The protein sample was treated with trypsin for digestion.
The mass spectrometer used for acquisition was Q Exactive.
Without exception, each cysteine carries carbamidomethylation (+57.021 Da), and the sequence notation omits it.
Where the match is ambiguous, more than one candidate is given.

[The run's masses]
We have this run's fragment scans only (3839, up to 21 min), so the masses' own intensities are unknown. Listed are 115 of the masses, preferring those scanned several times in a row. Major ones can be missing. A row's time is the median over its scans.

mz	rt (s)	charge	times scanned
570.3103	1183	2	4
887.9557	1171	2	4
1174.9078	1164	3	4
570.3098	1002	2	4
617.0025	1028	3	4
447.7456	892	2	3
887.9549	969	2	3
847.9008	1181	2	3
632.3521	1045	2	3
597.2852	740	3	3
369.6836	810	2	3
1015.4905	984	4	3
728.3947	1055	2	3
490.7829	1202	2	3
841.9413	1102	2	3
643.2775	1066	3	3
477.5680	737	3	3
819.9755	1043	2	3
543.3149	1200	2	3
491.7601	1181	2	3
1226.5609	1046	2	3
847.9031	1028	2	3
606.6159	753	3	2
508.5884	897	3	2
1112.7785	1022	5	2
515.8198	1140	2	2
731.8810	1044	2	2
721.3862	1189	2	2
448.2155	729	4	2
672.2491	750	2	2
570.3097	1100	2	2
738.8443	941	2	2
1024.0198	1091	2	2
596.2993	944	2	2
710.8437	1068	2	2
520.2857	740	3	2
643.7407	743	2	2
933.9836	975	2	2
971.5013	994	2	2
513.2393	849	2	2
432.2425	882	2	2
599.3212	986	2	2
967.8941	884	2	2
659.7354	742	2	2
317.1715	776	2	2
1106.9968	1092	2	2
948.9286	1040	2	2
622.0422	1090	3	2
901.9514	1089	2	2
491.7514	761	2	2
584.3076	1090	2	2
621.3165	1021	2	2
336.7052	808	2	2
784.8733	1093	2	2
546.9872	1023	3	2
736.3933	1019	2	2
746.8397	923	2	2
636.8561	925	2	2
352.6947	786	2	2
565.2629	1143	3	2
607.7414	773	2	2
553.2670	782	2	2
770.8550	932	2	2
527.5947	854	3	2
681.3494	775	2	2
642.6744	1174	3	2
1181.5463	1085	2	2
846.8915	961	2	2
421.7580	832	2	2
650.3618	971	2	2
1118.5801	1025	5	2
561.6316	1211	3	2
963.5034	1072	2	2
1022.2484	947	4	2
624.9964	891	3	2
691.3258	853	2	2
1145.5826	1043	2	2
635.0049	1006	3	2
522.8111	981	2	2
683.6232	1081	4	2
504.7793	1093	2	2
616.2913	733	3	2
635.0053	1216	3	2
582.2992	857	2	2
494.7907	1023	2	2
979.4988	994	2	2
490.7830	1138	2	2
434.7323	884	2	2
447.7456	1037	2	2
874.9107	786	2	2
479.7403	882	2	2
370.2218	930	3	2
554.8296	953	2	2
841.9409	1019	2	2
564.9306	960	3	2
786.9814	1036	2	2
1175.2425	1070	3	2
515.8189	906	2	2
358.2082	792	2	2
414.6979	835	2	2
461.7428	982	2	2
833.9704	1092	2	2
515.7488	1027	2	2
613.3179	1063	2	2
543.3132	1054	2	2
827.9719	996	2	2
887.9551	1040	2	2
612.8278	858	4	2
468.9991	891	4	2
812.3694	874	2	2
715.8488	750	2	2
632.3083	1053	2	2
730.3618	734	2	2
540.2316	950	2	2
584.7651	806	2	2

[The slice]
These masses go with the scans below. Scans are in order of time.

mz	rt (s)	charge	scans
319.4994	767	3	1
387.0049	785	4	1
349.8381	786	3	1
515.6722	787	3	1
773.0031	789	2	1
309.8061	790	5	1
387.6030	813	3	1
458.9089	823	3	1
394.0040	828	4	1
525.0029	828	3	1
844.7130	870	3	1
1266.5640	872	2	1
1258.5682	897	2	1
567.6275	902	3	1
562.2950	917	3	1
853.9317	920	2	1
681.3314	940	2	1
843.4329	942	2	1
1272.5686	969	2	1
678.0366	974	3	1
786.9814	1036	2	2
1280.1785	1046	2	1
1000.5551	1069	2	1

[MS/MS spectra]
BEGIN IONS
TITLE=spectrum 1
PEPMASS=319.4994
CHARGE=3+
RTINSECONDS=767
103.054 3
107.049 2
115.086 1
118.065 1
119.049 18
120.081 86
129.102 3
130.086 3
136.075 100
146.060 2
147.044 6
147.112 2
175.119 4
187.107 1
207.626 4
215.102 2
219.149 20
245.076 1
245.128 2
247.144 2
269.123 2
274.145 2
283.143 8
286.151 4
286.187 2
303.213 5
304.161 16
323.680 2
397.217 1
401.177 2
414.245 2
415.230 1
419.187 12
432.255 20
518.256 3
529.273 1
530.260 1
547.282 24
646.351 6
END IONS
Matches:
#1 YFVDERK: firm, 99%
Ions assigned: {"imm. F": 120.081, "y1-H2O": 129.102, "y1-NH3": 130.086, "imm. Y": 136.075, "y1": 147.112, "int VD-CO": 187.107, "y3-H2O^2": 207.626, "int VD": 215.102, "int FV-CO": 219.149, "int DE": 245.076, "int FV": 247.144, "y4^2": 274.145, "a2": 283.143, "int ER": 286.151, "y2-NH3": 286.187, "y2": 303.213, "y5^2": 323.680, "y6^2": 397.217, "int DER": 401.177, "y3-H2O": 414.245, "y3-NH3": 415.230, "y3": 432.255, "y4-H2O": 529.273, "y4-NH3": 530.260, "y4": 547.282, "y5": 646.351}

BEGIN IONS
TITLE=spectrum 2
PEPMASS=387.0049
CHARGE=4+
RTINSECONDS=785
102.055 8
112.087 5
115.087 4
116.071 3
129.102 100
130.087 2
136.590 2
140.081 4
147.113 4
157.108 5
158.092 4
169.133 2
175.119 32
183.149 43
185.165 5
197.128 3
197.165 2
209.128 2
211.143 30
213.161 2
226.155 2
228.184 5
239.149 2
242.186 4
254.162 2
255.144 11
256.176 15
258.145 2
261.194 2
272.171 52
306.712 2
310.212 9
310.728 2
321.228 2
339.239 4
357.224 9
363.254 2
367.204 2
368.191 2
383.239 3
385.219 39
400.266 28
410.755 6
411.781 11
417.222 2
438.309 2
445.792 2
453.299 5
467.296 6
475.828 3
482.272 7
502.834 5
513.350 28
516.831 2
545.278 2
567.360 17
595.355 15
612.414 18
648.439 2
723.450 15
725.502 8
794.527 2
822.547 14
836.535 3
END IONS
Matches:
#1 RVEPLKPLVIKPR: firm, 99%
Ions assigned: {"imm. E": 102.055, "imm. R-NH3": 112.087, "y2^2": 136.590, "y1-H2O": 157.108, "y1-NH3": 158.092, "y1": 175.119, "int PL-CO": 183.149, "int LV-CO": 185.165, "int PL": 211.143, "int LV": 213.161, "int KP": 226.155, "a2": 228.184, "b2-NH3": 239.149, "int LK": 242.186, "y2-H2O": 254.162, "y2-NH3": 255.144, "b2": 256.176, "y2": 272.171, "y5^2": 306.712, "int PLV": 310.212, "int PLK": 339.239, "a3": 357.224, "y6^2": 363.254, "b3-H2O": 367.204, "b3-NH3": 368.191, "y3-NH3": 383.239, "b3": 385.219, "y3": 400.266, "b7^2": 410.755, "y7^2": 411.781, "int KPLV": 438.309, "b8^2": 467.296, "y8^2": 475.828, "b4": 482.272, "y4": 513.350, "b9^2": 516.831, "a5": 567.360, "b5": 595.355, "y5": 612.414, "int PLKPLV": 648.439, "b6": 723.450, "y6": 725.502, "y7": 822.547}

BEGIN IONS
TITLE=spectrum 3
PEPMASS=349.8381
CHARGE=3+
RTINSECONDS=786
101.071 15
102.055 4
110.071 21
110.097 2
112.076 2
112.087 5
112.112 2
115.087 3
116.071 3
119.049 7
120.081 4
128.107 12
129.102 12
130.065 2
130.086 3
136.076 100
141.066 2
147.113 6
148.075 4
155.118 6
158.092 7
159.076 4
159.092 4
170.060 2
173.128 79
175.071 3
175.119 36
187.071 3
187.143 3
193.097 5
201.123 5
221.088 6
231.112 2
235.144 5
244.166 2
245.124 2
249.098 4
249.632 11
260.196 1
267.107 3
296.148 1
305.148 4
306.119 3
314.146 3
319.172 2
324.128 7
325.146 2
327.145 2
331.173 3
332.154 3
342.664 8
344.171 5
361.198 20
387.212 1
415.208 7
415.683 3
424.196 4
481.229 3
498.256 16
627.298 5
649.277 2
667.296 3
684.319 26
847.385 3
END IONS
Matches:
#1 TVYGEHWR: firm, 99%
Ions assigned: {"imm. E": 102.055, "imm. H": 110.071, "imm. R-NH3": 112.087, "imm. Y": 136.076, "y1-NH3": 158.092, "int GE-CO": 159.076, "imm. W": 159.092, "a2": 173.128, "y1": 175.119, "int GE": 187.071, "b2": 201.123, "int EH-H2O": 249.098, "y3^2": 249.632, "int EH": 267.107, "y4-H2O^2": 305.148, "int GEH-H2O": 306.119, "int GEH": 324.128, "y5^2": 342.664, "y2-NH3": 344.171, "y2": 361.198, "y6-NH3^2": 415.683, "y6^2": 424.196, "y3-NH3": 481.229, "y3": 498.256, "y4": 627.298, "y5-NH3": 667.296, "y5": 684.319, "y6": 847.385}

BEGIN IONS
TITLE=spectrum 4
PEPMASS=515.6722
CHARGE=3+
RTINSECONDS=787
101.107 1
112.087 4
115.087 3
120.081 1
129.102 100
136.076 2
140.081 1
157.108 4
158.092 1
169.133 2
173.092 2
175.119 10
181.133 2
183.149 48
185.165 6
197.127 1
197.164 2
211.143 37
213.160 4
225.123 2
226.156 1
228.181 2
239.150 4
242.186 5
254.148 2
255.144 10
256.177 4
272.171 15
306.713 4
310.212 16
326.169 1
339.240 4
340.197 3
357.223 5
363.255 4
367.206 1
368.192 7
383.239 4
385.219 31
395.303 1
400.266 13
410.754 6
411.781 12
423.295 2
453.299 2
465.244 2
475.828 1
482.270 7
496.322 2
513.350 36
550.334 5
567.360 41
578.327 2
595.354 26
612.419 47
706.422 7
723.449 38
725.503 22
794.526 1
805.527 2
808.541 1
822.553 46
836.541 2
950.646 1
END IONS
The same neutral mass as scan 2, in a different charge state and at about the same time. Shared peaks include scan 2's y4, y5, y5^2, y6, y6^2, y7, y7^2 and y8^2.
Matches:
#1 RVEPLKPLVIKPR: firm, 99%
Ions assigned: {"imm. K": 101.107, "imm. R-NH3": 112.087, "b2-NH3^2": 120.081, "y1-H2O": 157.108, "y1-NH3": 158.092, "y1": 175.119, "int PL-CO": 183.149, "int LV-CO": 185.165, "int PL": 211.143, "int LV": 213.160, "int KP": 226.156, "a2": 228.181, "b2-NH3": 239.150, "int LK": 242.186, "y2-NH3": 255.144, "b2": 256.177, "y2": 272.171, "y5^2": 306.713, "int PLV": 310.212, "int VEP": 326.169, "int PLK": 339.240, "a3": 357.223, "y6^2": 363.255, "b3-H2O": 367.206, "b3-NH3": 368.192, "y3-NH3": 383.239, "b3": 385.219, "y3": 400.266, "b7^2": 410.754, "y7^2": 411.781, "int PLVI": 423.295, "b4-NH3": 465.244, "y8^2": 475.828, "b4": 482.270, "y4-NH3": 496.322, "y4": 513.350, "a5": 567.360, "b5-NH3": 578.327, "b5": 595.354, "y5": 612.419, "b6-NH3": 706.422, "b6": 723.449, "y6": 725.503, "y7-NH3": 805.527, "y7": 822.553, "y8": 950.646}

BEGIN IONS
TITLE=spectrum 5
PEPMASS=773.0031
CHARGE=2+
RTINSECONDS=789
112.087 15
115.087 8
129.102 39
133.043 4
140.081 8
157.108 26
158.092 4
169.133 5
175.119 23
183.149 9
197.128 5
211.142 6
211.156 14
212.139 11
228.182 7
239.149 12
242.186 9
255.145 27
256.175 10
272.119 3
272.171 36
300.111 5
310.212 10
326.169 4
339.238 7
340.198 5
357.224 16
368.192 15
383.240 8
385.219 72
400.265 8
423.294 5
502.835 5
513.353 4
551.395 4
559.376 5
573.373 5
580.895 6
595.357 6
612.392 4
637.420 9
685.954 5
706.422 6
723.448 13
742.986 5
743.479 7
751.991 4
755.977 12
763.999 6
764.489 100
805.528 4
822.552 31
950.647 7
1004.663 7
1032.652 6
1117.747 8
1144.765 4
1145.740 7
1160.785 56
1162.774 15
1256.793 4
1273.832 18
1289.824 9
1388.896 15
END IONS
The same neutral mass as scan 2, in a different charge state and at about the same time. The peaks in common include that scan's b3, b5, b6, y1, y2, y3, y4 and y7.
Matches:
#1 RVEPLKPLVIKPR: firm, 99%
Ions assigned: {"imm. R-NH3": 112.087, "y1-H2O": 157.108, "y1-NH3": 158.092, "y1": 175.119, "int PL-CO": 183.149, "int PL": 211.142, "a2": 228.182, "b2-NH3": 239.149, "int LK": 242.186, "y2-NH3": 255.145, "b2": 256.175, "y2": 272.171, "int PLV": 310.212, "int VEP": 326.169, "int PLK": 339.238, "a3": 357.224, "b3-NH3": 368.192, "y3-NH3": 383.240, "b3": 385.219, "y3": 400.265, "int PLVI": 423.294, "y4": 513.353, "b10^2": 573.373, "y10^2": 580.895, "b5": 595.357, "b11^2": 637.420, "b6-NH3": 706.422, "b6": 723.448, "prec-H2O^2": 763.999, "prec-NH3^2": 764.489, "y7-NH3": 805.528, "y7": 822.552, "y8": 950.647, "a9": 1004.663, "b9": 1032.652, "a10": 1117.747, "b10": 1145.740, "y10": 1160.785, "b11-NH3": 1256.793, "b11": 1273.832, "y11": 1289.824, "y12": 1388.896}

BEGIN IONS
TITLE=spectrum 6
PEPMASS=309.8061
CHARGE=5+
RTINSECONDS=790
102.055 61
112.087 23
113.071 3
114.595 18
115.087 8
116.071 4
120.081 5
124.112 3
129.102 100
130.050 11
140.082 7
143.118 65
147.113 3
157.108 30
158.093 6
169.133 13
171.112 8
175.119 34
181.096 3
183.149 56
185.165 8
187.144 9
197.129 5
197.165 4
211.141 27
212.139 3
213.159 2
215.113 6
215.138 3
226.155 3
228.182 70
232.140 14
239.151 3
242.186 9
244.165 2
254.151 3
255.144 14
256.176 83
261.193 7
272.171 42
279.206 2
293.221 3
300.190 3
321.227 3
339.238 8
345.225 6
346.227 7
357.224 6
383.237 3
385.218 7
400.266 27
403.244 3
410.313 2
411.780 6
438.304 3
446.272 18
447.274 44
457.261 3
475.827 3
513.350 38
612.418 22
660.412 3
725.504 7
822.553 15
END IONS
Same neutral mass as scan 4, at another charge and at about the same time. Recurring here: that scan's y2, y3, y4, y5, y6, y7, y7^2 and y8^2.
Matches:
#1 RVEPLKPLVIKPR: firm, 99%
Ions assigned: {"imm. E": 102.055, "imm. R-NH3": 112.087, "b2-NH3^2": 120.081, "y1-H2O": 157.108, "y1-NH3": 158.093, "y1": 175.119, "a2": 228.182, "b2-NH3": 239.151, "y2-NH3": 255.144, "b2": 256.176, "y2": 272.171, "int PLK": 339.238, "a3": 357.224, "y3-NH3": 383.237, "b3": 385.218, "y3": 400.266, "y7^2": 411.780, "int KPLV": 438.304, "y8^2": 475.827, "y4": 513.350, "y5": 612.418, "y6": 725.504, "y7": 822.553}

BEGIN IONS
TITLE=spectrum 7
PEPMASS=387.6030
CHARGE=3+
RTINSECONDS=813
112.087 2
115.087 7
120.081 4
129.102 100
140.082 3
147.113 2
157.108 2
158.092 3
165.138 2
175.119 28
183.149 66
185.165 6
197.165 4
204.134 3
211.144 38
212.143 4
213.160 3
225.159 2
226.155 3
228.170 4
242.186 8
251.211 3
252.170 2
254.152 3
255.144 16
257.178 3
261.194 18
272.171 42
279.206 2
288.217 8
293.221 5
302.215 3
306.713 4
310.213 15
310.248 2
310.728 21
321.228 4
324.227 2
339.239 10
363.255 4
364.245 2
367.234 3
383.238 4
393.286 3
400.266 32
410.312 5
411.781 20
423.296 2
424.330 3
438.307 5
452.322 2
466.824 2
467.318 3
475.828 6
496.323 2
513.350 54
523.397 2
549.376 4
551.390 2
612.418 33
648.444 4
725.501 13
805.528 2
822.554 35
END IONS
Against scan 2, this peptide measures about 384.20 Da lighter. Recurring here: scan 2's y4, y5, y5^2, y6, y6^2, y7, y7^2 and y8^2. Shifted by that mass: scan 2's b6 to 339.239 (b3 here).
Matches:
#1 PLKPLVIKPR: firm, 99%
Ions assigned: {"imm. R-NH3": 112.087, "y1-H2O": 157.108, "y1-NH3": 158.092, "y1": 175.119, "a2": 183.149, "int LV-CO": 185.165, "b2": 211.144, "int LV": 213.160, "int KP": 226.155, "int LK": 242.186, "y2-NH3": 255.144, "y4^2": 257.178, "y2": 272.171, "y5^2": 306.713, "int PLV": 310.213, "b3-H2O": 321.228, "b3": 339.239, "y6^2": 363.255, "y3-NH3": 383.238, "y3": 400.266, "y7^2": 411.781, "int PLVI": 423.296, "int KPLV": 438.307, "int LKPL": 452.322, "y8-NH3^2": 467.318, "y8^2": 475.828, "y4-NH3": 496.323, "y4": 513.350, "b5": 549.376, "int PLVIK": 551.390, "y5": 612.418, "b6": 648.444, "y6": 725.501, "y7-NH3": 805.528, "y7": 822.554}

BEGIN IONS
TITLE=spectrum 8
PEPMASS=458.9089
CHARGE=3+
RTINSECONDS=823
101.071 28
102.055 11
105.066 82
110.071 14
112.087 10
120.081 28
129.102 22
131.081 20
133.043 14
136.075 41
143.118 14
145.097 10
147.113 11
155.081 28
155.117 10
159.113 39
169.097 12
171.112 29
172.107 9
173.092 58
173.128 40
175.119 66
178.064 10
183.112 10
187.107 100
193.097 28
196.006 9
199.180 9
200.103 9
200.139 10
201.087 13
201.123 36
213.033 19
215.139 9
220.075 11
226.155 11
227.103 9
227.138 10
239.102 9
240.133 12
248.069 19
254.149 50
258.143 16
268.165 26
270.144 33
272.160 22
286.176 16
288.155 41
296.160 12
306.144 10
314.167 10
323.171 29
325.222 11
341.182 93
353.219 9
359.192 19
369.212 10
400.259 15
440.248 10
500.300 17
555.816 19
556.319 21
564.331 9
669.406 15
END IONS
Matches:
#1 SCQAEIIELRR: fair, 70%
#2 anything else: speculative, 30%
Ions assigned: {"imm. Q": 101.071, "imm. E": 102.055, "imm. R-NH3": 112.087, "imm. C(cam)": 133.043, "y1": 175.119, "a2": 220.075, "b2": 248.069, "y6^2": 400.259, "y8^2": 500.300, "y9-NH3^2": 555.816, "y4-NH3": 556.319, "y9^2": 564.331, "y5-NH3": 669.406}

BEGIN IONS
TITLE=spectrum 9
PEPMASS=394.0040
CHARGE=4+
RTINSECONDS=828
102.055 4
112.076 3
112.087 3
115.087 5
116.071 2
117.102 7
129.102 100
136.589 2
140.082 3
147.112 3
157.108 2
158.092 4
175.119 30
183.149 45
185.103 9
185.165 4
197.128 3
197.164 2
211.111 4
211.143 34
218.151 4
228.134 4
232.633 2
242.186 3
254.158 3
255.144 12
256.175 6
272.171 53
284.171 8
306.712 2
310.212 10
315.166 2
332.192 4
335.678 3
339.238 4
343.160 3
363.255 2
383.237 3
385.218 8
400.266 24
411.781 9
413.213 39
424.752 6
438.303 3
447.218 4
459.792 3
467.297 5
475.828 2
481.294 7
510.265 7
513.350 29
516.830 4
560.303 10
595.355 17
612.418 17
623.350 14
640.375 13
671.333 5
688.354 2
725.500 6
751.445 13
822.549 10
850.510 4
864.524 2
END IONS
Compared with scan 4, this peptide measures about 27.99 Da heavier. The peaks in common include that scan's y4, y5, y5^2, y6, y6^2, y7, y7^2 and y8^2. Moved by the same mass: that scan's b2 to 284.171, b3 to 413.213, b4 to 510.265, b5 to 623.350, b6 to 751.445.
Matches:
#1 [+27.9949]-RVEPLKPLVIKPR: fair, 80%
#2 anything else: speculative, 20%
Ions assigned: {"imm. E": 102.055, "imm. R-NH3": 112.087, "y2^2": 136.589, "a1": 157.108, "y1-NH3": 158.092, "y1": 175.119, "int PL-CO": 183.149, "b1": 185.103, "int PL": 211.143, "int LK": 242.186, "y2-H2O": 254.158, "y2-NH3": 255.144, "a2": 256.175, "y2": 272.171, "b2": 284.171, "y5^2": 306.712, "int PLV": 310.212, "int PLK": 339.238, "y6^2": 363.255, "y3-NH3": 383.237, "a3": 385.218, "y3": 400.266, "y7^2": 411.781, "b3": 413.213, "b7^2": 424.752, "int KPLV": 438.303, "y8^2": 475.828, "b8^2": 481.294, "b4": 510.265, "y4": 513.350, "a5": 595.355, "y5": 612.418, "b5": 623.350, "y6": 725.500, "b6": 751.445, "y7": 822.549}

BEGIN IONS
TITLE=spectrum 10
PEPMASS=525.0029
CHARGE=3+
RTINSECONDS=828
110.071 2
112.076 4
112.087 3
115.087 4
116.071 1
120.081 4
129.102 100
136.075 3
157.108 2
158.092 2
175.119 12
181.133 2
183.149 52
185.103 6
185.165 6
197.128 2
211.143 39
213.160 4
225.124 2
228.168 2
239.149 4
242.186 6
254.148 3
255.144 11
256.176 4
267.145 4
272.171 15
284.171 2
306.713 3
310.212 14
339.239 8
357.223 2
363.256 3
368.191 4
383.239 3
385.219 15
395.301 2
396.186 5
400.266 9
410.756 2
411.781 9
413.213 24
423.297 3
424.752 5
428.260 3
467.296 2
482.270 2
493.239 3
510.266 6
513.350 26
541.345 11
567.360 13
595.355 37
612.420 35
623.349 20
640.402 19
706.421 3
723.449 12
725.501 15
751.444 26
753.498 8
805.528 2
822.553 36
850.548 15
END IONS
Against scan 4, this peptide measures about 27.99 Da heavier. Shared peaks include that scan's y3, y4, y5, y5^2, y6, y6^2, y7 and y7^2. Shifted by that mass: scan 4's b2 to 284.171, b3 to 413.213, b4 to 510.266, b5 to 623.349, b6 to 751.444.
Matches:
#1 [+27.9949]-RVEPLKPLVIKPR: good, 85%
#2 anything else: speculative, 15%
Ions assigned: {"imm. R-NH3": 112.087, "a1": 157.108, "y1-NH3": 158.092, "y1": 175.119, "int PL-CO": 183.149, "b1": 185.103, "int LV-CO": 185.165, "int PL": 211.143, "int LV": 213.160, "int LK": 242.186, "y2-NH3": 255.144, "a2": 256.176, "b2-NH3": 267.145, "y2": 272.171, "b2": 284.171, "y5^2": 306.713, "int PLV": 310.212, "int PLK": 339.239, "y6^2": 363.256, "y3-NH3": 383.239, "a3": 385.219, "b3-NH3": 396.186, "y3": 400.266, "y7^2": 411.781, "b3": 413.213, "int PLVI": 423.297, "b7^2": 424.752, "a4": 482.270, "b4-NH3": 493.239, "b4": 510.266, "y4": 513.350, "a5": 595.355, "y5": 612.420, "b5": 623.349, "a6": 723.449, "y6": 725.501, "b6": 751.444, "y7-NH3": 805.528, "y7": 822.553}

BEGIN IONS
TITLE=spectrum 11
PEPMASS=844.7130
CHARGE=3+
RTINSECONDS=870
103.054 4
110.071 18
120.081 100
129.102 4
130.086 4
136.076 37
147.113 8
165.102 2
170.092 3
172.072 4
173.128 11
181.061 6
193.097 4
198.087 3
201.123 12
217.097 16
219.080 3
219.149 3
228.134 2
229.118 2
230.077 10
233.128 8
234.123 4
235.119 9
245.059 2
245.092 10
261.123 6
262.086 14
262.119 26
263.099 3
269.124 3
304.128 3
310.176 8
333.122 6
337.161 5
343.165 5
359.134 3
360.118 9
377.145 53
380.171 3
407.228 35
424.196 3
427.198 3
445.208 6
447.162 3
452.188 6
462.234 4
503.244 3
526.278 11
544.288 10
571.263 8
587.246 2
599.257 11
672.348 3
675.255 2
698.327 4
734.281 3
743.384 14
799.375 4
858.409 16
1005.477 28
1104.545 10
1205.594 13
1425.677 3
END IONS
Matches:
#1 FNDINM[+15.9949]ANGNGYTVFDAQHPYK: firm, 99%
Ions assigned: {"imm. H": 110.071, "imm. F": 120.081, "y1-H2O": 129.102, "y1-NH3": 130.086, "imm. Y": 136.076, "y1": 147.113, "int NG": 172.072, "int TV-CO": 173.128, "int TV": 201.123, "int M[+15.9949]A": 219.080, "int IN": 228.134, "int DI": 229.118, "int ND": 230.077, "int PY-CO": 233.128, "a2": 234.123, "int HP": 235.119, "b2-NH3": 245.092, "int PY": 261.123, "int NM[+15.9949]": 262.086, "b2": 262.119, "y2": 310.176, "int NM[+15.9949]A": 333.122, "int AQH": 337.161, "b3-H2O": 359.134, "b3-NH3": 360.118, "b3": 377.145, "y3": 407.228, "int NM[+15.9949]AN": 447.162, "int DAQH": 452.188, "y8^2": 503.244, "y4-H2O": 526.278, "y4": 544.288, "b5-NH3": 587.246, "y5": 672.348, "b6-NH3": 734.281, "y6": 743.384, "y7": 858.409, "y8": 1005.477, "y9": 1104.545, "y10": 1205.594, "y12": 1425.677}

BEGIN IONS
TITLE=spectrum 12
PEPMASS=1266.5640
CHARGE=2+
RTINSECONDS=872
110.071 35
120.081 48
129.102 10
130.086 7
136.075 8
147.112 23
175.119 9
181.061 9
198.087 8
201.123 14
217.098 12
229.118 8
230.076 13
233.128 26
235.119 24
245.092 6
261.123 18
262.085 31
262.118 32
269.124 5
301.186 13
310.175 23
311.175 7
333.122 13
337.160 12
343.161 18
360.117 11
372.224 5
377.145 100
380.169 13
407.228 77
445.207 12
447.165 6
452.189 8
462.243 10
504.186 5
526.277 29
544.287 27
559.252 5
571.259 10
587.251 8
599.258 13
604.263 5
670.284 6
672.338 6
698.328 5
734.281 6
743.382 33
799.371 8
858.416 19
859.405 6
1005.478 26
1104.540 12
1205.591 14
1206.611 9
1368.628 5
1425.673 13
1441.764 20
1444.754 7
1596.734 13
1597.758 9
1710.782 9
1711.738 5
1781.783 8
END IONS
Same neutral mass as scan 11, in a different charge state and at about the same time. The peaks in common include that scan's y3, y4, y6, y7, y8, y9, y10 and y12.
Matches:
#1 FNDINM[+15.9949]ANGNGYTVFDAQHPYK: firm, 99%
Ions assigned: {"imm. H": 110.071, "imm. F": 120.081, "y1-H2O": 129.102, "y1-NH3": 130.086, "imm. Y": 136.075, "y1": 147.112, "int TV": 201.123, "int DI": 229.118, "int ND": 230.076, "int PY-CO": 233.128, "int HP": 235.119, "b2-NH3": 245.092, "int PY": 261.123, "int NM[+15.9949]": 262.085, "b2": 262.118, "y2": 310.175, "int NM[+15.9949]A": 333.122, "int AQH": 337.160, "int NDI": 343.161, "b3-NH3": 360.117, "b3": 377.145, "y3": 407.228, "int NM[+15.9949]AN": 447.165, "int DAQH": 452.189, "y4-H2O": 526.277, "y4": 544.287, "b6-NH3": 734.281, "y6": 743.382, "y7": 858.416, "y8": 1005.478, "y9": 1104.540, "y10": 1205.591, "y12": 1425.673, "y14": 1596.734, "y15": 1710.782}

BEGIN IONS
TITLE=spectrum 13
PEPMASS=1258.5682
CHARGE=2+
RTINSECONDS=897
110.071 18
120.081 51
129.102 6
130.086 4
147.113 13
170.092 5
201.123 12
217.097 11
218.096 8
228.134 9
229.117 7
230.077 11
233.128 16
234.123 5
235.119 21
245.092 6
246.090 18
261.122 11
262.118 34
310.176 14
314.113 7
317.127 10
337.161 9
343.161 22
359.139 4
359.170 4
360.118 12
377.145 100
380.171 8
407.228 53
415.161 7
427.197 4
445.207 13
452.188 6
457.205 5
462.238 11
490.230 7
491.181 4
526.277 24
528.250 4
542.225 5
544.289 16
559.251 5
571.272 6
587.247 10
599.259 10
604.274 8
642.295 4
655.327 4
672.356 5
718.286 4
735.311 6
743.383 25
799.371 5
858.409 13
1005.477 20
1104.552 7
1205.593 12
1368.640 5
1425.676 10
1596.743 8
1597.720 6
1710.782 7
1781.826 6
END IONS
Against scan 12, the neutral mass is about 15.99 Da lighter. Shared peaks include that scan's y6, y7, y8, y9, y10, y12, y14 and y15.
Matches:
#1 FNDINMANGNGYTVFDAQHPYK: firm, 99%
Ions assigned: {"imm. H": 110.071, "imm. F": 120.081, "y1-H2O": 129.102, "y1-NH3": 130.086, "y1": 147.113, "int TV": 201.123, "int NM-CO": 218.096, "int IN": 228.134, "int DI": 229.117, "int ND": 230.077, "int PY-CO": 233.128, "a2": 234.123, "int HP": 235.119, "b2-NH3": 245.092, "int NM": 246.090, "int PY": 261.122, "b2": 262.118, "y2": 310.176, "int NMA": 317.127, "int AQH": 337.161, "int NDI": 343.161, "b3-H2O": 359.139, "b3-NH3": 360.118, "b3": 377.145, "y3": 407.228, "int DAQH": 452.188, "int NDIN": 457.205, "b4": 490.230, "y4-H2O": 526.277, "y4": 544.289, "b5-NH3": 587.247, "b5": 604.274, "b6-NH3": 718.286, "b6": 735.311, "y6": 743.383, "y7": 858.409, "y8": 1005.477, "y9": 1104.552, "y10": 1205.593, "y12": 1425.676, "y14": 1596.743, "y15": 1710.782, "y16": 1781.826}

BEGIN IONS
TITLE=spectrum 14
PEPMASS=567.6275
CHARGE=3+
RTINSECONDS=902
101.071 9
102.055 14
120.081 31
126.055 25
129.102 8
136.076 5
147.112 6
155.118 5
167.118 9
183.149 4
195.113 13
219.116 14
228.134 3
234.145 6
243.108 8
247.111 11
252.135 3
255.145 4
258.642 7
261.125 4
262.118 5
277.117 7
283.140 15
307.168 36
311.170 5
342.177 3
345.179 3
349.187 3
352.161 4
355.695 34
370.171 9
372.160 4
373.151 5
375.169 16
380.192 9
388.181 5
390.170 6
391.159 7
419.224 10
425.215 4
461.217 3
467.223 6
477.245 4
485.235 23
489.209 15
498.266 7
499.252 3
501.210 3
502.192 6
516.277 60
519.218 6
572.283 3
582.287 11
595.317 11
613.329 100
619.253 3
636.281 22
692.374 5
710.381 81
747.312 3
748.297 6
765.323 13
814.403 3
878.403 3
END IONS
Matches:
#1 M[+15.9949]VQNFELLPPPGQSK: firm, 99%
Ions assigned: {"imm. Q": 101.071, "imm. E": 102.055, "imm. F": 120.081, "y1-H2O": 129.102, "y1": 147.112, "int PP-CO": 167.118, "int PP": 195.113, "a2": 219.116, "int VQ": 228.134, "y2": 234.145, "int QN": 243.108, "b2": 247.111, "int PPG": 252.135, "y5^2": 258.642, "int NF": 262.118, "int FE": 277.117, "int PGQ": 283.140, "y6^2": 307.168, "b3-CH4SO": 311.170, "int VQN": 342.177, "y3-NH3": 345.179, "int PPPG": 349.187, "y7^2": 355.695, "int PGQS": 370.171, "int NFE-H2O": 373.151, "b3": 375.169, "int PPGQ": 380.192, "int NFE": 391.159, "y4": 419.224, "b4-CH4SO": 425.215, "a4": 461.217, "int PPGQS": 467.223, "int PPPGQ": 477.245, "b4": 489.209, "y5-H2O": 498.266, "y5-NH3": 499.252, "y5": 516.277, "int QNFE": 519.218, "b5-CH4SO": 572.283, "y6-H2O": 595.317, "y6": 613.329, "b5-NH3": 619.253, "b5": 636.281, "y7-H2O": 692.374, "y7": 710.381, "b6-H2O": 747.312, "b6-NH3": 748.297, "b6": 765.323, "b7-CH4SO": 814.403, "b7": 878.403}

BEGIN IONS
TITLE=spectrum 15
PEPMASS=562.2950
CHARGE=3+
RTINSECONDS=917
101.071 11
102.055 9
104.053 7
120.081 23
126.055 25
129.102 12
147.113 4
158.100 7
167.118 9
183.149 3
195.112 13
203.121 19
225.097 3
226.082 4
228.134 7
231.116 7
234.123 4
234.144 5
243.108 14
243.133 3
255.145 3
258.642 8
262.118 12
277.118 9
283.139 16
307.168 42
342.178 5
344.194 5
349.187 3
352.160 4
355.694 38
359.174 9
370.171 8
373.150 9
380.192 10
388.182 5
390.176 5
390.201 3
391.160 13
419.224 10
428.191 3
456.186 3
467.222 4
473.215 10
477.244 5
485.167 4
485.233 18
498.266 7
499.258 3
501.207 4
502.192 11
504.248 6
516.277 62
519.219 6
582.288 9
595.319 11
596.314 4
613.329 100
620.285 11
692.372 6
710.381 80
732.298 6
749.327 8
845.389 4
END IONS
Relative to scan 14, the neutral mass is about 16.00 Da lighter. The peaks in common include that scan's y2, y4, y5, y5^2, y6, y6^2, y7 and y7^2. Moved by the same mass: that scan's b2 to 231.116, b3 to 359.174, b4 to 473.215, b5 to 620.285, b6 to 749.327.
Matches:
#1 MVQNFELLPPPGQSK: firm, 99%
Ions assigned: {"imm. Q": 101.071, "imm. E": 102.055, "imm. M": 104.053, "imm. F": 120.081, "y1-H2O": 129.102, "y1": 147.113, "int PP-CO": 167.118, "int PP": 195.112, "a2": 203.121, "int VQ": 228.134, "b2": 231.116, "int NF-CO": 234.123, "y2": 234.144, "int QN": 243.108, "int EL": 243.133, "y5^2": 258.642, "int NF": 262.118, "int FE": 277.118, "int PGQ": 283.139, "y6^2": 307.168, "int VQN": 342.178, "y3-H2O": 344.194, "int PPPG": 349.187, "y7^2": 355.694, "b3": 359.174, "int PGQS": 370.171, "int NFE-H2O": 373.150, "int PPGQ": 380.192, "int QNF": 390.176, "int FEL": 390.201, "int NFE": 391.160, "y4": 419.224, "b4-NH3": 456.186, "int PPGQS": 467.222, "b4": 473.215, "int PPPGQ": 477.244, "y5-H2O": 498.266, "int NFEL": 504.248, "y5": 516.277, "int QNFE": 519.219, "y6-H2O": 595.319, "y6": 613.329, "b5": 620.285, "y7-H2O": 692.372, "y7": 710.381, "b6-NH3": 732.298, "b6": 749.327, "b7-NH3": 845.389}

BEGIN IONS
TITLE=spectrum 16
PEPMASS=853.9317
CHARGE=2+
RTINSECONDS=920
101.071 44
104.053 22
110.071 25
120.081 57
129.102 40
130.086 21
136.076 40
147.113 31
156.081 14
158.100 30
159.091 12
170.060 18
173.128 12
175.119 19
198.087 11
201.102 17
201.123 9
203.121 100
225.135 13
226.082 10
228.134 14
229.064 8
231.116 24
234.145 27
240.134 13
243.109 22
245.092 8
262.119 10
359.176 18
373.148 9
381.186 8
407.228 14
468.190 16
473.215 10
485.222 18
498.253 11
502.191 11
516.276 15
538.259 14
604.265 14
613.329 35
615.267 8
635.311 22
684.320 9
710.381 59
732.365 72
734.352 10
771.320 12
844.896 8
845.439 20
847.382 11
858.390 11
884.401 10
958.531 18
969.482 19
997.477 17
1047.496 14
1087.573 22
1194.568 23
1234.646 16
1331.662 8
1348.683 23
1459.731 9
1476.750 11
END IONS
Relative to scan 15, this peptide measures about 21.99 Da heavier. Shared peaks include scan 15's b2, b3, b4, y1, y2, y5, y6 and y7.
Matches:
#1 MVQNFELLPPPGQSK + a sodium ion in place of a proton (+21.982 Da) (site open): good, 90%
Ions assigned: {"imm. Q": 101.071, "imm. M": 104.053, "imm. F": 120.081, "y1-H2O": 129.102, "y1-NH3": 130.086, "y1": 147.113, "a2": 203.121, "int VQ": 228.134, "b2": 231.116, "y2": 234.145, "int QN": 243.109, "int NF": 262.119, "b3": 359.176, "b4": 473.215, "y5": 516.276, "y6": 613.329, "y7": 710.381, "b7": 884.401, "a8": 969.482, "b8": 997.477, "y10": 1087.573, "y11": 1234.646, "y12-NH3": 1331.662, "y12": 1348.683, "y13-NH3": 1459.731, "y13": 1476.750}

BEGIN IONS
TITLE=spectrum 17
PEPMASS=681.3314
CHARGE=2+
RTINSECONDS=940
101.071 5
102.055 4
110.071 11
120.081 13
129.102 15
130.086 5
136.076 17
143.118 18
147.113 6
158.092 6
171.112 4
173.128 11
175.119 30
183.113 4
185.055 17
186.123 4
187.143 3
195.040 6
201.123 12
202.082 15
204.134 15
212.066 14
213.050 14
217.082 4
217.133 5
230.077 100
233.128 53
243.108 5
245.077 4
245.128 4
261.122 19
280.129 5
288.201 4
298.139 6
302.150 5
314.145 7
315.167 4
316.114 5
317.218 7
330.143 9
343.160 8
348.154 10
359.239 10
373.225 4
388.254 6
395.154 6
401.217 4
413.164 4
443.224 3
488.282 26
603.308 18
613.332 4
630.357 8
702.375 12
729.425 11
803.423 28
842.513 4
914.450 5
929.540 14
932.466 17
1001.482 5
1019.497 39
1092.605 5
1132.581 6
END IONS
Matches:
#1 DNLSETVDEALR: firm, 99%
Ions assigned: {"imm. E": 102.055, "y1-NH3": 158.092, "int LS-CO": 173.128, "y1": 175.119, "int LS-H2O": 183.113, "int LS": 201.123, "a2": 202.082, "b2-H2O": 212.066, "b2-NH3": 213.050, "int SE": 217.082, "b2": 230.077, "int DE": 245.077, "y2": 288.201, "a3": 315.167, "int DEA": 316.114, "b3": 343.160, "y3": 359.239, "b4-NH3": 413.164, "y4": 488.282, "y5": 603.308, "y6": 702.375, "y7": 803.423, "y8-H2O": 914.450, "y8": 932.466, "y9-H2O": 1001.482, "y9": 1019.497, "y10": 1132.581}

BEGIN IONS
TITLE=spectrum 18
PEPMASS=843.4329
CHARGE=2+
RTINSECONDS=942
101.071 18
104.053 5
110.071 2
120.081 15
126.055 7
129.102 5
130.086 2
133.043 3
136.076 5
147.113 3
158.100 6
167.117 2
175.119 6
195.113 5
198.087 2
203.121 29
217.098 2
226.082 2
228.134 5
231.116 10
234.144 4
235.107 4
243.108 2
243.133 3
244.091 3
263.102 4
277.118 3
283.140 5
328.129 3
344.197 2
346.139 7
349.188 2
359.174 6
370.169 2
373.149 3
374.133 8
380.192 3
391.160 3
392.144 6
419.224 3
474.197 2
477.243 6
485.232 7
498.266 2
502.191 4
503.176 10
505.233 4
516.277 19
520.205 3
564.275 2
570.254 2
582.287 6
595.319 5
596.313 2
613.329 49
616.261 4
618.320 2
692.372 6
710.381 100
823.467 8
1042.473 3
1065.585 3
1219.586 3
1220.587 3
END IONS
Compared with scan 15, this peptide measures about 0.99 Da heavier. The peaks in common include that scan's b2, b3, y1, y2, y4, y5, y6 and y7. Shifted by that mass: scan 15's b4 to 474.197.
Matches:
#1 MVQN[+0.9840]FELLPPPGQSK: firm, 98%
Ions assigned: {"imm. Q": 101.071, "imm. M": 104.053, "imm. F": 120.081, "y1-H2O": 129.102, "y1-NH3": 130.086, "y1": 147.113, "int PP-CO": 167.117, "int PP": 195.113, "a2": 203.121, "int VQ": 228.134, "b2": 231.116, "y2": 234.144, "int N[+0.9840]F-CO": 235.107, "int EL": 243.133, "int QN[+0.9840]": 244.091, "int N[+0.9840]F": 263.102, "int FE": 277.118, "int PGQ": 283.140, "int PPPG": 349.188, "b3": 359.174, "int PGQS": 370.169, "int N[+0.9840]FE-H2O": 374.133, "int PPGQ": 380.192, "int QN[+0.9840]F": 391.160, "int N[+0.9840]FE": 392.144, "y4": 419.224, "b4": 474.197, "int PPPGQ": 477.243, "y5-H2O": 498.266, "y5": 516.277, "int QN[+0.9840]FE": 520.205, "int PPPGQS": 564.275, "y6-H2O": 595.319, "y6": 613.329, "y7-H2O": 692.372, "y7": 710.381, "y8": 823.467, "y10": 1065.585}

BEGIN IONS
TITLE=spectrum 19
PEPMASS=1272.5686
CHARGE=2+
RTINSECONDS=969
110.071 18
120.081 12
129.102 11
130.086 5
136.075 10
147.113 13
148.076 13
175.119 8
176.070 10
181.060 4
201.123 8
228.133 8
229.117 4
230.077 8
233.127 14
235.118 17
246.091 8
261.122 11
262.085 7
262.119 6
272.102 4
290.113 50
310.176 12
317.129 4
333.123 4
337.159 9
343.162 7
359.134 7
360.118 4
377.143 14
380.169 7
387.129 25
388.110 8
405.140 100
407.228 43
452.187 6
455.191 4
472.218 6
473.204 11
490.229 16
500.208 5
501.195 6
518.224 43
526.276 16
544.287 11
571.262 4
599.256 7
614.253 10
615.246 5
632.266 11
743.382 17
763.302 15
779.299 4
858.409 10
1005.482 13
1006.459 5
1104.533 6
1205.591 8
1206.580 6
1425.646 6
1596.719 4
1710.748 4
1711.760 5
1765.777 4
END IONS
Compared with scan 13, the neutral mass is about 28.00 Da heavier. Recurring here: that scan's y1, y2, y3, y4, y6, y7, y8 and y10. Moved by the same mass: scan 13's b2 to 290.113, b3 to 405.140, b4 to 518.224, b5 to 632.266, b6 to 763.302.
Matches:
#1 [+27.9949]-FNDINMANGNGYTVFDAQHPYK: good, 85%
#2 anything else: speculative, 15%
Ions assigned: {"imm. H": 110.071, "imm. F": 120.081, "y1-H2O": 129.102, "y1-NH3": 130.086, "imm. Y": 136.075, "y1": 147.113, "a1": 148.076, "b1": 176.070, "int TV": 201.123, "int IN": 228.133, "int DI": 229.117, "int ND": 230.077, "int PY-CO": 233.127, "int HP": 235.118, "int NM": 246.091, "int PY": 261.122, "a2": 262.119, "b2-H2O": 272.102, "b2": 290.113, "y2": 310.176, "int NMA": 317.129, "int AQH": 337.159, "int NDI": 343.162, "a3": 377.143, "b3-H2O": 387.129, "b3-NH3": 388.110, "b3": 405.140, "y3": 407.228, "int DAQH": 452.187, "a4": 490.229, "b4-H2O": 500.208, "b4-NH3": 501.195, "b4": 518.224, "y4-H2O": 526.276, "y4": 544.287, "b5-H2O": 614.253, "b5": 632.266, "y6": 743.382, "b6": 763.302, "y7": 858.409, "y8": 1005.482, "y10": 1205.591}

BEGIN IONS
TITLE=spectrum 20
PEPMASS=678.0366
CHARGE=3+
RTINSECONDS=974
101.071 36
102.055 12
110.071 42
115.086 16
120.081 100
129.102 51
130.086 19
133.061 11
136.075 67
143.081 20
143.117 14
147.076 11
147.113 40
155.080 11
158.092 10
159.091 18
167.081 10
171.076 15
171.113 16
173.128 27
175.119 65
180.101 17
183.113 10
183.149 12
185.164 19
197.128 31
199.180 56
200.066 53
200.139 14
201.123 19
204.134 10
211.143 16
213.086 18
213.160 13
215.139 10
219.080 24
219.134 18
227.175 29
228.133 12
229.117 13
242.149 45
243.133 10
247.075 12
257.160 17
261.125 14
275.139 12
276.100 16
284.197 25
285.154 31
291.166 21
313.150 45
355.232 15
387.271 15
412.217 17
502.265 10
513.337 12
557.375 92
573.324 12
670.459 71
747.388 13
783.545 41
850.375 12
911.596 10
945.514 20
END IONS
Matches:
#1 AAVLM[+15.9949]ESQM[+15.9949]QQLIGILVR: firm, 99%
Ions assigned: {"imm. Q": 101.071, "imm. E": 102.055, "a2": 115.086, "b2": 143.081, "y1-NH3": 158.092, "y1": 175.119, "b3": 242.149, "y2-NH3": 257.160, "int AVL": 284.197, "b4": 355.232, "y3": 387.271, "b5": 502.265, "y5": 557.375, "y6": 670.459, "y7": 783.545, "y8": 911.596, "y16^2": 945.514}

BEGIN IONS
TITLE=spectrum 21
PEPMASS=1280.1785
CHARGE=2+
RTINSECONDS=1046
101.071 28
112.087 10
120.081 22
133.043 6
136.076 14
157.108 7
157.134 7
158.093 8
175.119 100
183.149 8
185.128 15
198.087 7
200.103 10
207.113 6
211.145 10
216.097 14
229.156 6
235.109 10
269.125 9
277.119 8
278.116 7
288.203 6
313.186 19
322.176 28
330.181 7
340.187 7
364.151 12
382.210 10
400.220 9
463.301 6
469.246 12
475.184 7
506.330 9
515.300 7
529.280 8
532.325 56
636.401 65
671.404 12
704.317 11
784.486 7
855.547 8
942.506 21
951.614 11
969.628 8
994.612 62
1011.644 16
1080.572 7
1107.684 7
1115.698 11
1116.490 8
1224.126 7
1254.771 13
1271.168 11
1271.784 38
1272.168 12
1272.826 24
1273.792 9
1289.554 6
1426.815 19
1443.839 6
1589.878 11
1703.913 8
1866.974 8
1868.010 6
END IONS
Matches:
#1 LAQSFEYNYGDFIPILRPFLR: firm, 99%
Ions assigned: {"imm. Q": 101.071, "imm. R-NH3": 112.087, "imm. F": 120.081, "imm. Y": 136.076, "y1-H2O": 157.108, "a2": 157.134, "y1-NH3": 158.093, "y1": 175.119, "int IP-CO": 183.149, "b2": 185.128, "int QS-H2O": 198.087, "int AQ": 200.103, "int SF-CO": 207.113, "int IP": 211.145, "int QS": 216.097, "int SF": 235.109, "int FE": 277.119, "y2": 288.203, "b3": 313.186, "int SFE": 364.151, "b4-H2O": 382.210, "b4": 400.220, "y4-NH3": 515.300, "b5-H2O": 529.280, "y4": 532.325, "y10^2": 636.401, "y5-NH3": 671.404, "y6-NH3": 784.486, "y15^2": 942.506, "y8-NH3": 994.612, "y8": 1011.644, "y17^2": 1080.572, "y9-NH3": 1107.684, "b9": 1116.490, "y10-NH3": 1254.771, "prec-H2O^2": 1271.168, "y10": 1271.784, "y12-NH3": 1426.815, "y12": 1443.839, "y13-NH3": 1589.878, "y14-NH3": 1703.913, "y15-NH3": 1866.974}

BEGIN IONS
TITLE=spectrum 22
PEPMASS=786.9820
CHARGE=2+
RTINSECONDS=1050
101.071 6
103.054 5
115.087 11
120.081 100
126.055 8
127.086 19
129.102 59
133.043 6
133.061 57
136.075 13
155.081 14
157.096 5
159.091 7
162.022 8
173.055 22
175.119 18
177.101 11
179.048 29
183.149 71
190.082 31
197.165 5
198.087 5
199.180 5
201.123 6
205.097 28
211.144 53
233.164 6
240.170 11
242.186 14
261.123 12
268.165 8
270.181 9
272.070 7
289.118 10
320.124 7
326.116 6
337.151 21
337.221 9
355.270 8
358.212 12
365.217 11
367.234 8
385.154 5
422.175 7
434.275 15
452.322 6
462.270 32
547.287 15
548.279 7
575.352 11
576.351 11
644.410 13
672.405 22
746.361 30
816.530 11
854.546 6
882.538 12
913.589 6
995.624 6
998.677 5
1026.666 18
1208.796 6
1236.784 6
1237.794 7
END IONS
Matches:
#1 LKLPPGPIPIPIFGN: firm, 99%
Ions assigned: {"imm. F": 120.081, "y1": 133.061, "y2-NH3": 173.055, "y2": 190.082, "b2": 242.186, "int GPI": 268.165, "y3-NH3": 320.124, "y3": 337.151, "b3": 355.270, "int PIF": 358.212, "int LPPG": 365.217, "b4": 452.322, "int PPGPI": 462.270, "y5": 547.287, "int PGPIPI": 575.352, "b8": 816.530, "b9": 913.589, "a10": 998.677, "b10": 1026.666}

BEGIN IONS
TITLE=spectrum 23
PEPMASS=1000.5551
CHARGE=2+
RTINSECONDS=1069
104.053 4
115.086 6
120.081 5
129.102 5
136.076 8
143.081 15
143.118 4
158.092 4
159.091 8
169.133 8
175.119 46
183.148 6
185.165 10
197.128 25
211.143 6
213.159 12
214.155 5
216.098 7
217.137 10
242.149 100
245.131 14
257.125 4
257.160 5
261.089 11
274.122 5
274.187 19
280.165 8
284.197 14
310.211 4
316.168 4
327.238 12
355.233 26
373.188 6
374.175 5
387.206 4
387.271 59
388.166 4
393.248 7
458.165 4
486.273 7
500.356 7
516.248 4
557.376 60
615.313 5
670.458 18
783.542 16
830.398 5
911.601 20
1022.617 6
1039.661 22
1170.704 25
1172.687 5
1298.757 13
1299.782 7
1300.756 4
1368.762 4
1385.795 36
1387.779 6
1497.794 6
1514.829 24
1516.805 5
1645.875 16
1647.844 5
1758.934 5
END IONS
Relative to scan 20, the neutral mass is about 31.99 Da lighter. Shared peaks include that scan's b3, b4, y1, y3, y5, y6, y7 and y8.
Matches:
#1 AAVLMESQMQQLIGILVR: firm, 99%
Ions assigned: {"imm. M": 104.053, "a2": 115.086, "b2": 143.081, "y1-NH3": 158.092, "y1": 175.119, "int VL-CO": 185.165, "int VL": 213.159, "a3": 214.155, "int SQ": 216.098, "int LM-CO": 217.137, "b3": 242.149, "int LM": 245.131, "int QQ": 257.125, "y2-NH3": 257.160, "int ME": 261.089, "y2": 274.187, "int AVL": 284.197, "a4": 327.238, "b4": 355.233, "int LME": 374.175, "y3": 387.271, "int QMQ": 388.166, "b5": 486.273, "y4": 500.356, "y5": 557.376, "b6": 615.313, "y6": 670.458, "y7": 783.542, "b8": 830.398, "y8": 911.601, "y9": 1039.661, "y10": 1170.704, "y11": 1298.757, "y12-NH3": 1368.762, "y12": 1385.795, "y13-NH3": 1497.794, "y13": 1514.829, "y14": 1645.875}

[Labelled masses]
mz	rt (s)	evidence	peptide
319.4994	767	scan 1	YFVDERK
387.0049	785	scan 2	RVEPLKPLVIKPR
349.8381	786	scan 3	TVYGEHWR
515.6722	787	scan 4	RVEPLKPLVIKPR
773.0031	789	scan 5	RVEPLKPLVIKPR
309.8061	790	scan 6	RVEPLKPLVIKPR
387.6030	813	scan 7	PLKPLVIKPR
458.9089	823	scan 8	SCQAEIIELRR (uncertain)
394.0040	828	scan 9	[+27.9949]-RVEPLKPLVIKPR (uncertain)
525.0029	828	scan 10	[+27.9949]-RVEPLKPLVIKPR
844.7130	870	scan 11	FNDINM[+15.9949]ANGNGYTVFDAQHPYK
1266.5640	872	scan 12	FNDINM[+15.9949]ANGNGYTVFDAQHPYK
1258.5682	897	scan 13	FNDINMANGNGYTVFDAQHPYK
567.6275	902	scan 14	M[+15.9949]VQNFELLPPPGQSK
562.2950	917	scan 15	MVQNFELLPPPGQSK
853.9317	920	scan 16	MVQNFELLPPPGQSK with a sodium ion in place of a proton (+21.982 Da) (unlocalised)
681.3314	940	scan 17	DNLSETVDEALR
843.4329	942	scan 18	MVQN[+0.9840]FELLPPPGQSK
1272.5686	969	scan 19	[+27.9949]-FNDINMANGNGYTVFDAQHPYK
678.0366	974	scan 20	AAVLM[+15.9949]ESQM[+15.9949]QQLIGILVR
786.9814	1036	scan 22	LKLPPGPIPIPIFGN
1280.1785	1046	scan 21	LAQSFEYNYGDFIPILRPFLR
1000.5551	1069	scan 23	AAVLMESQMQQLIGILVR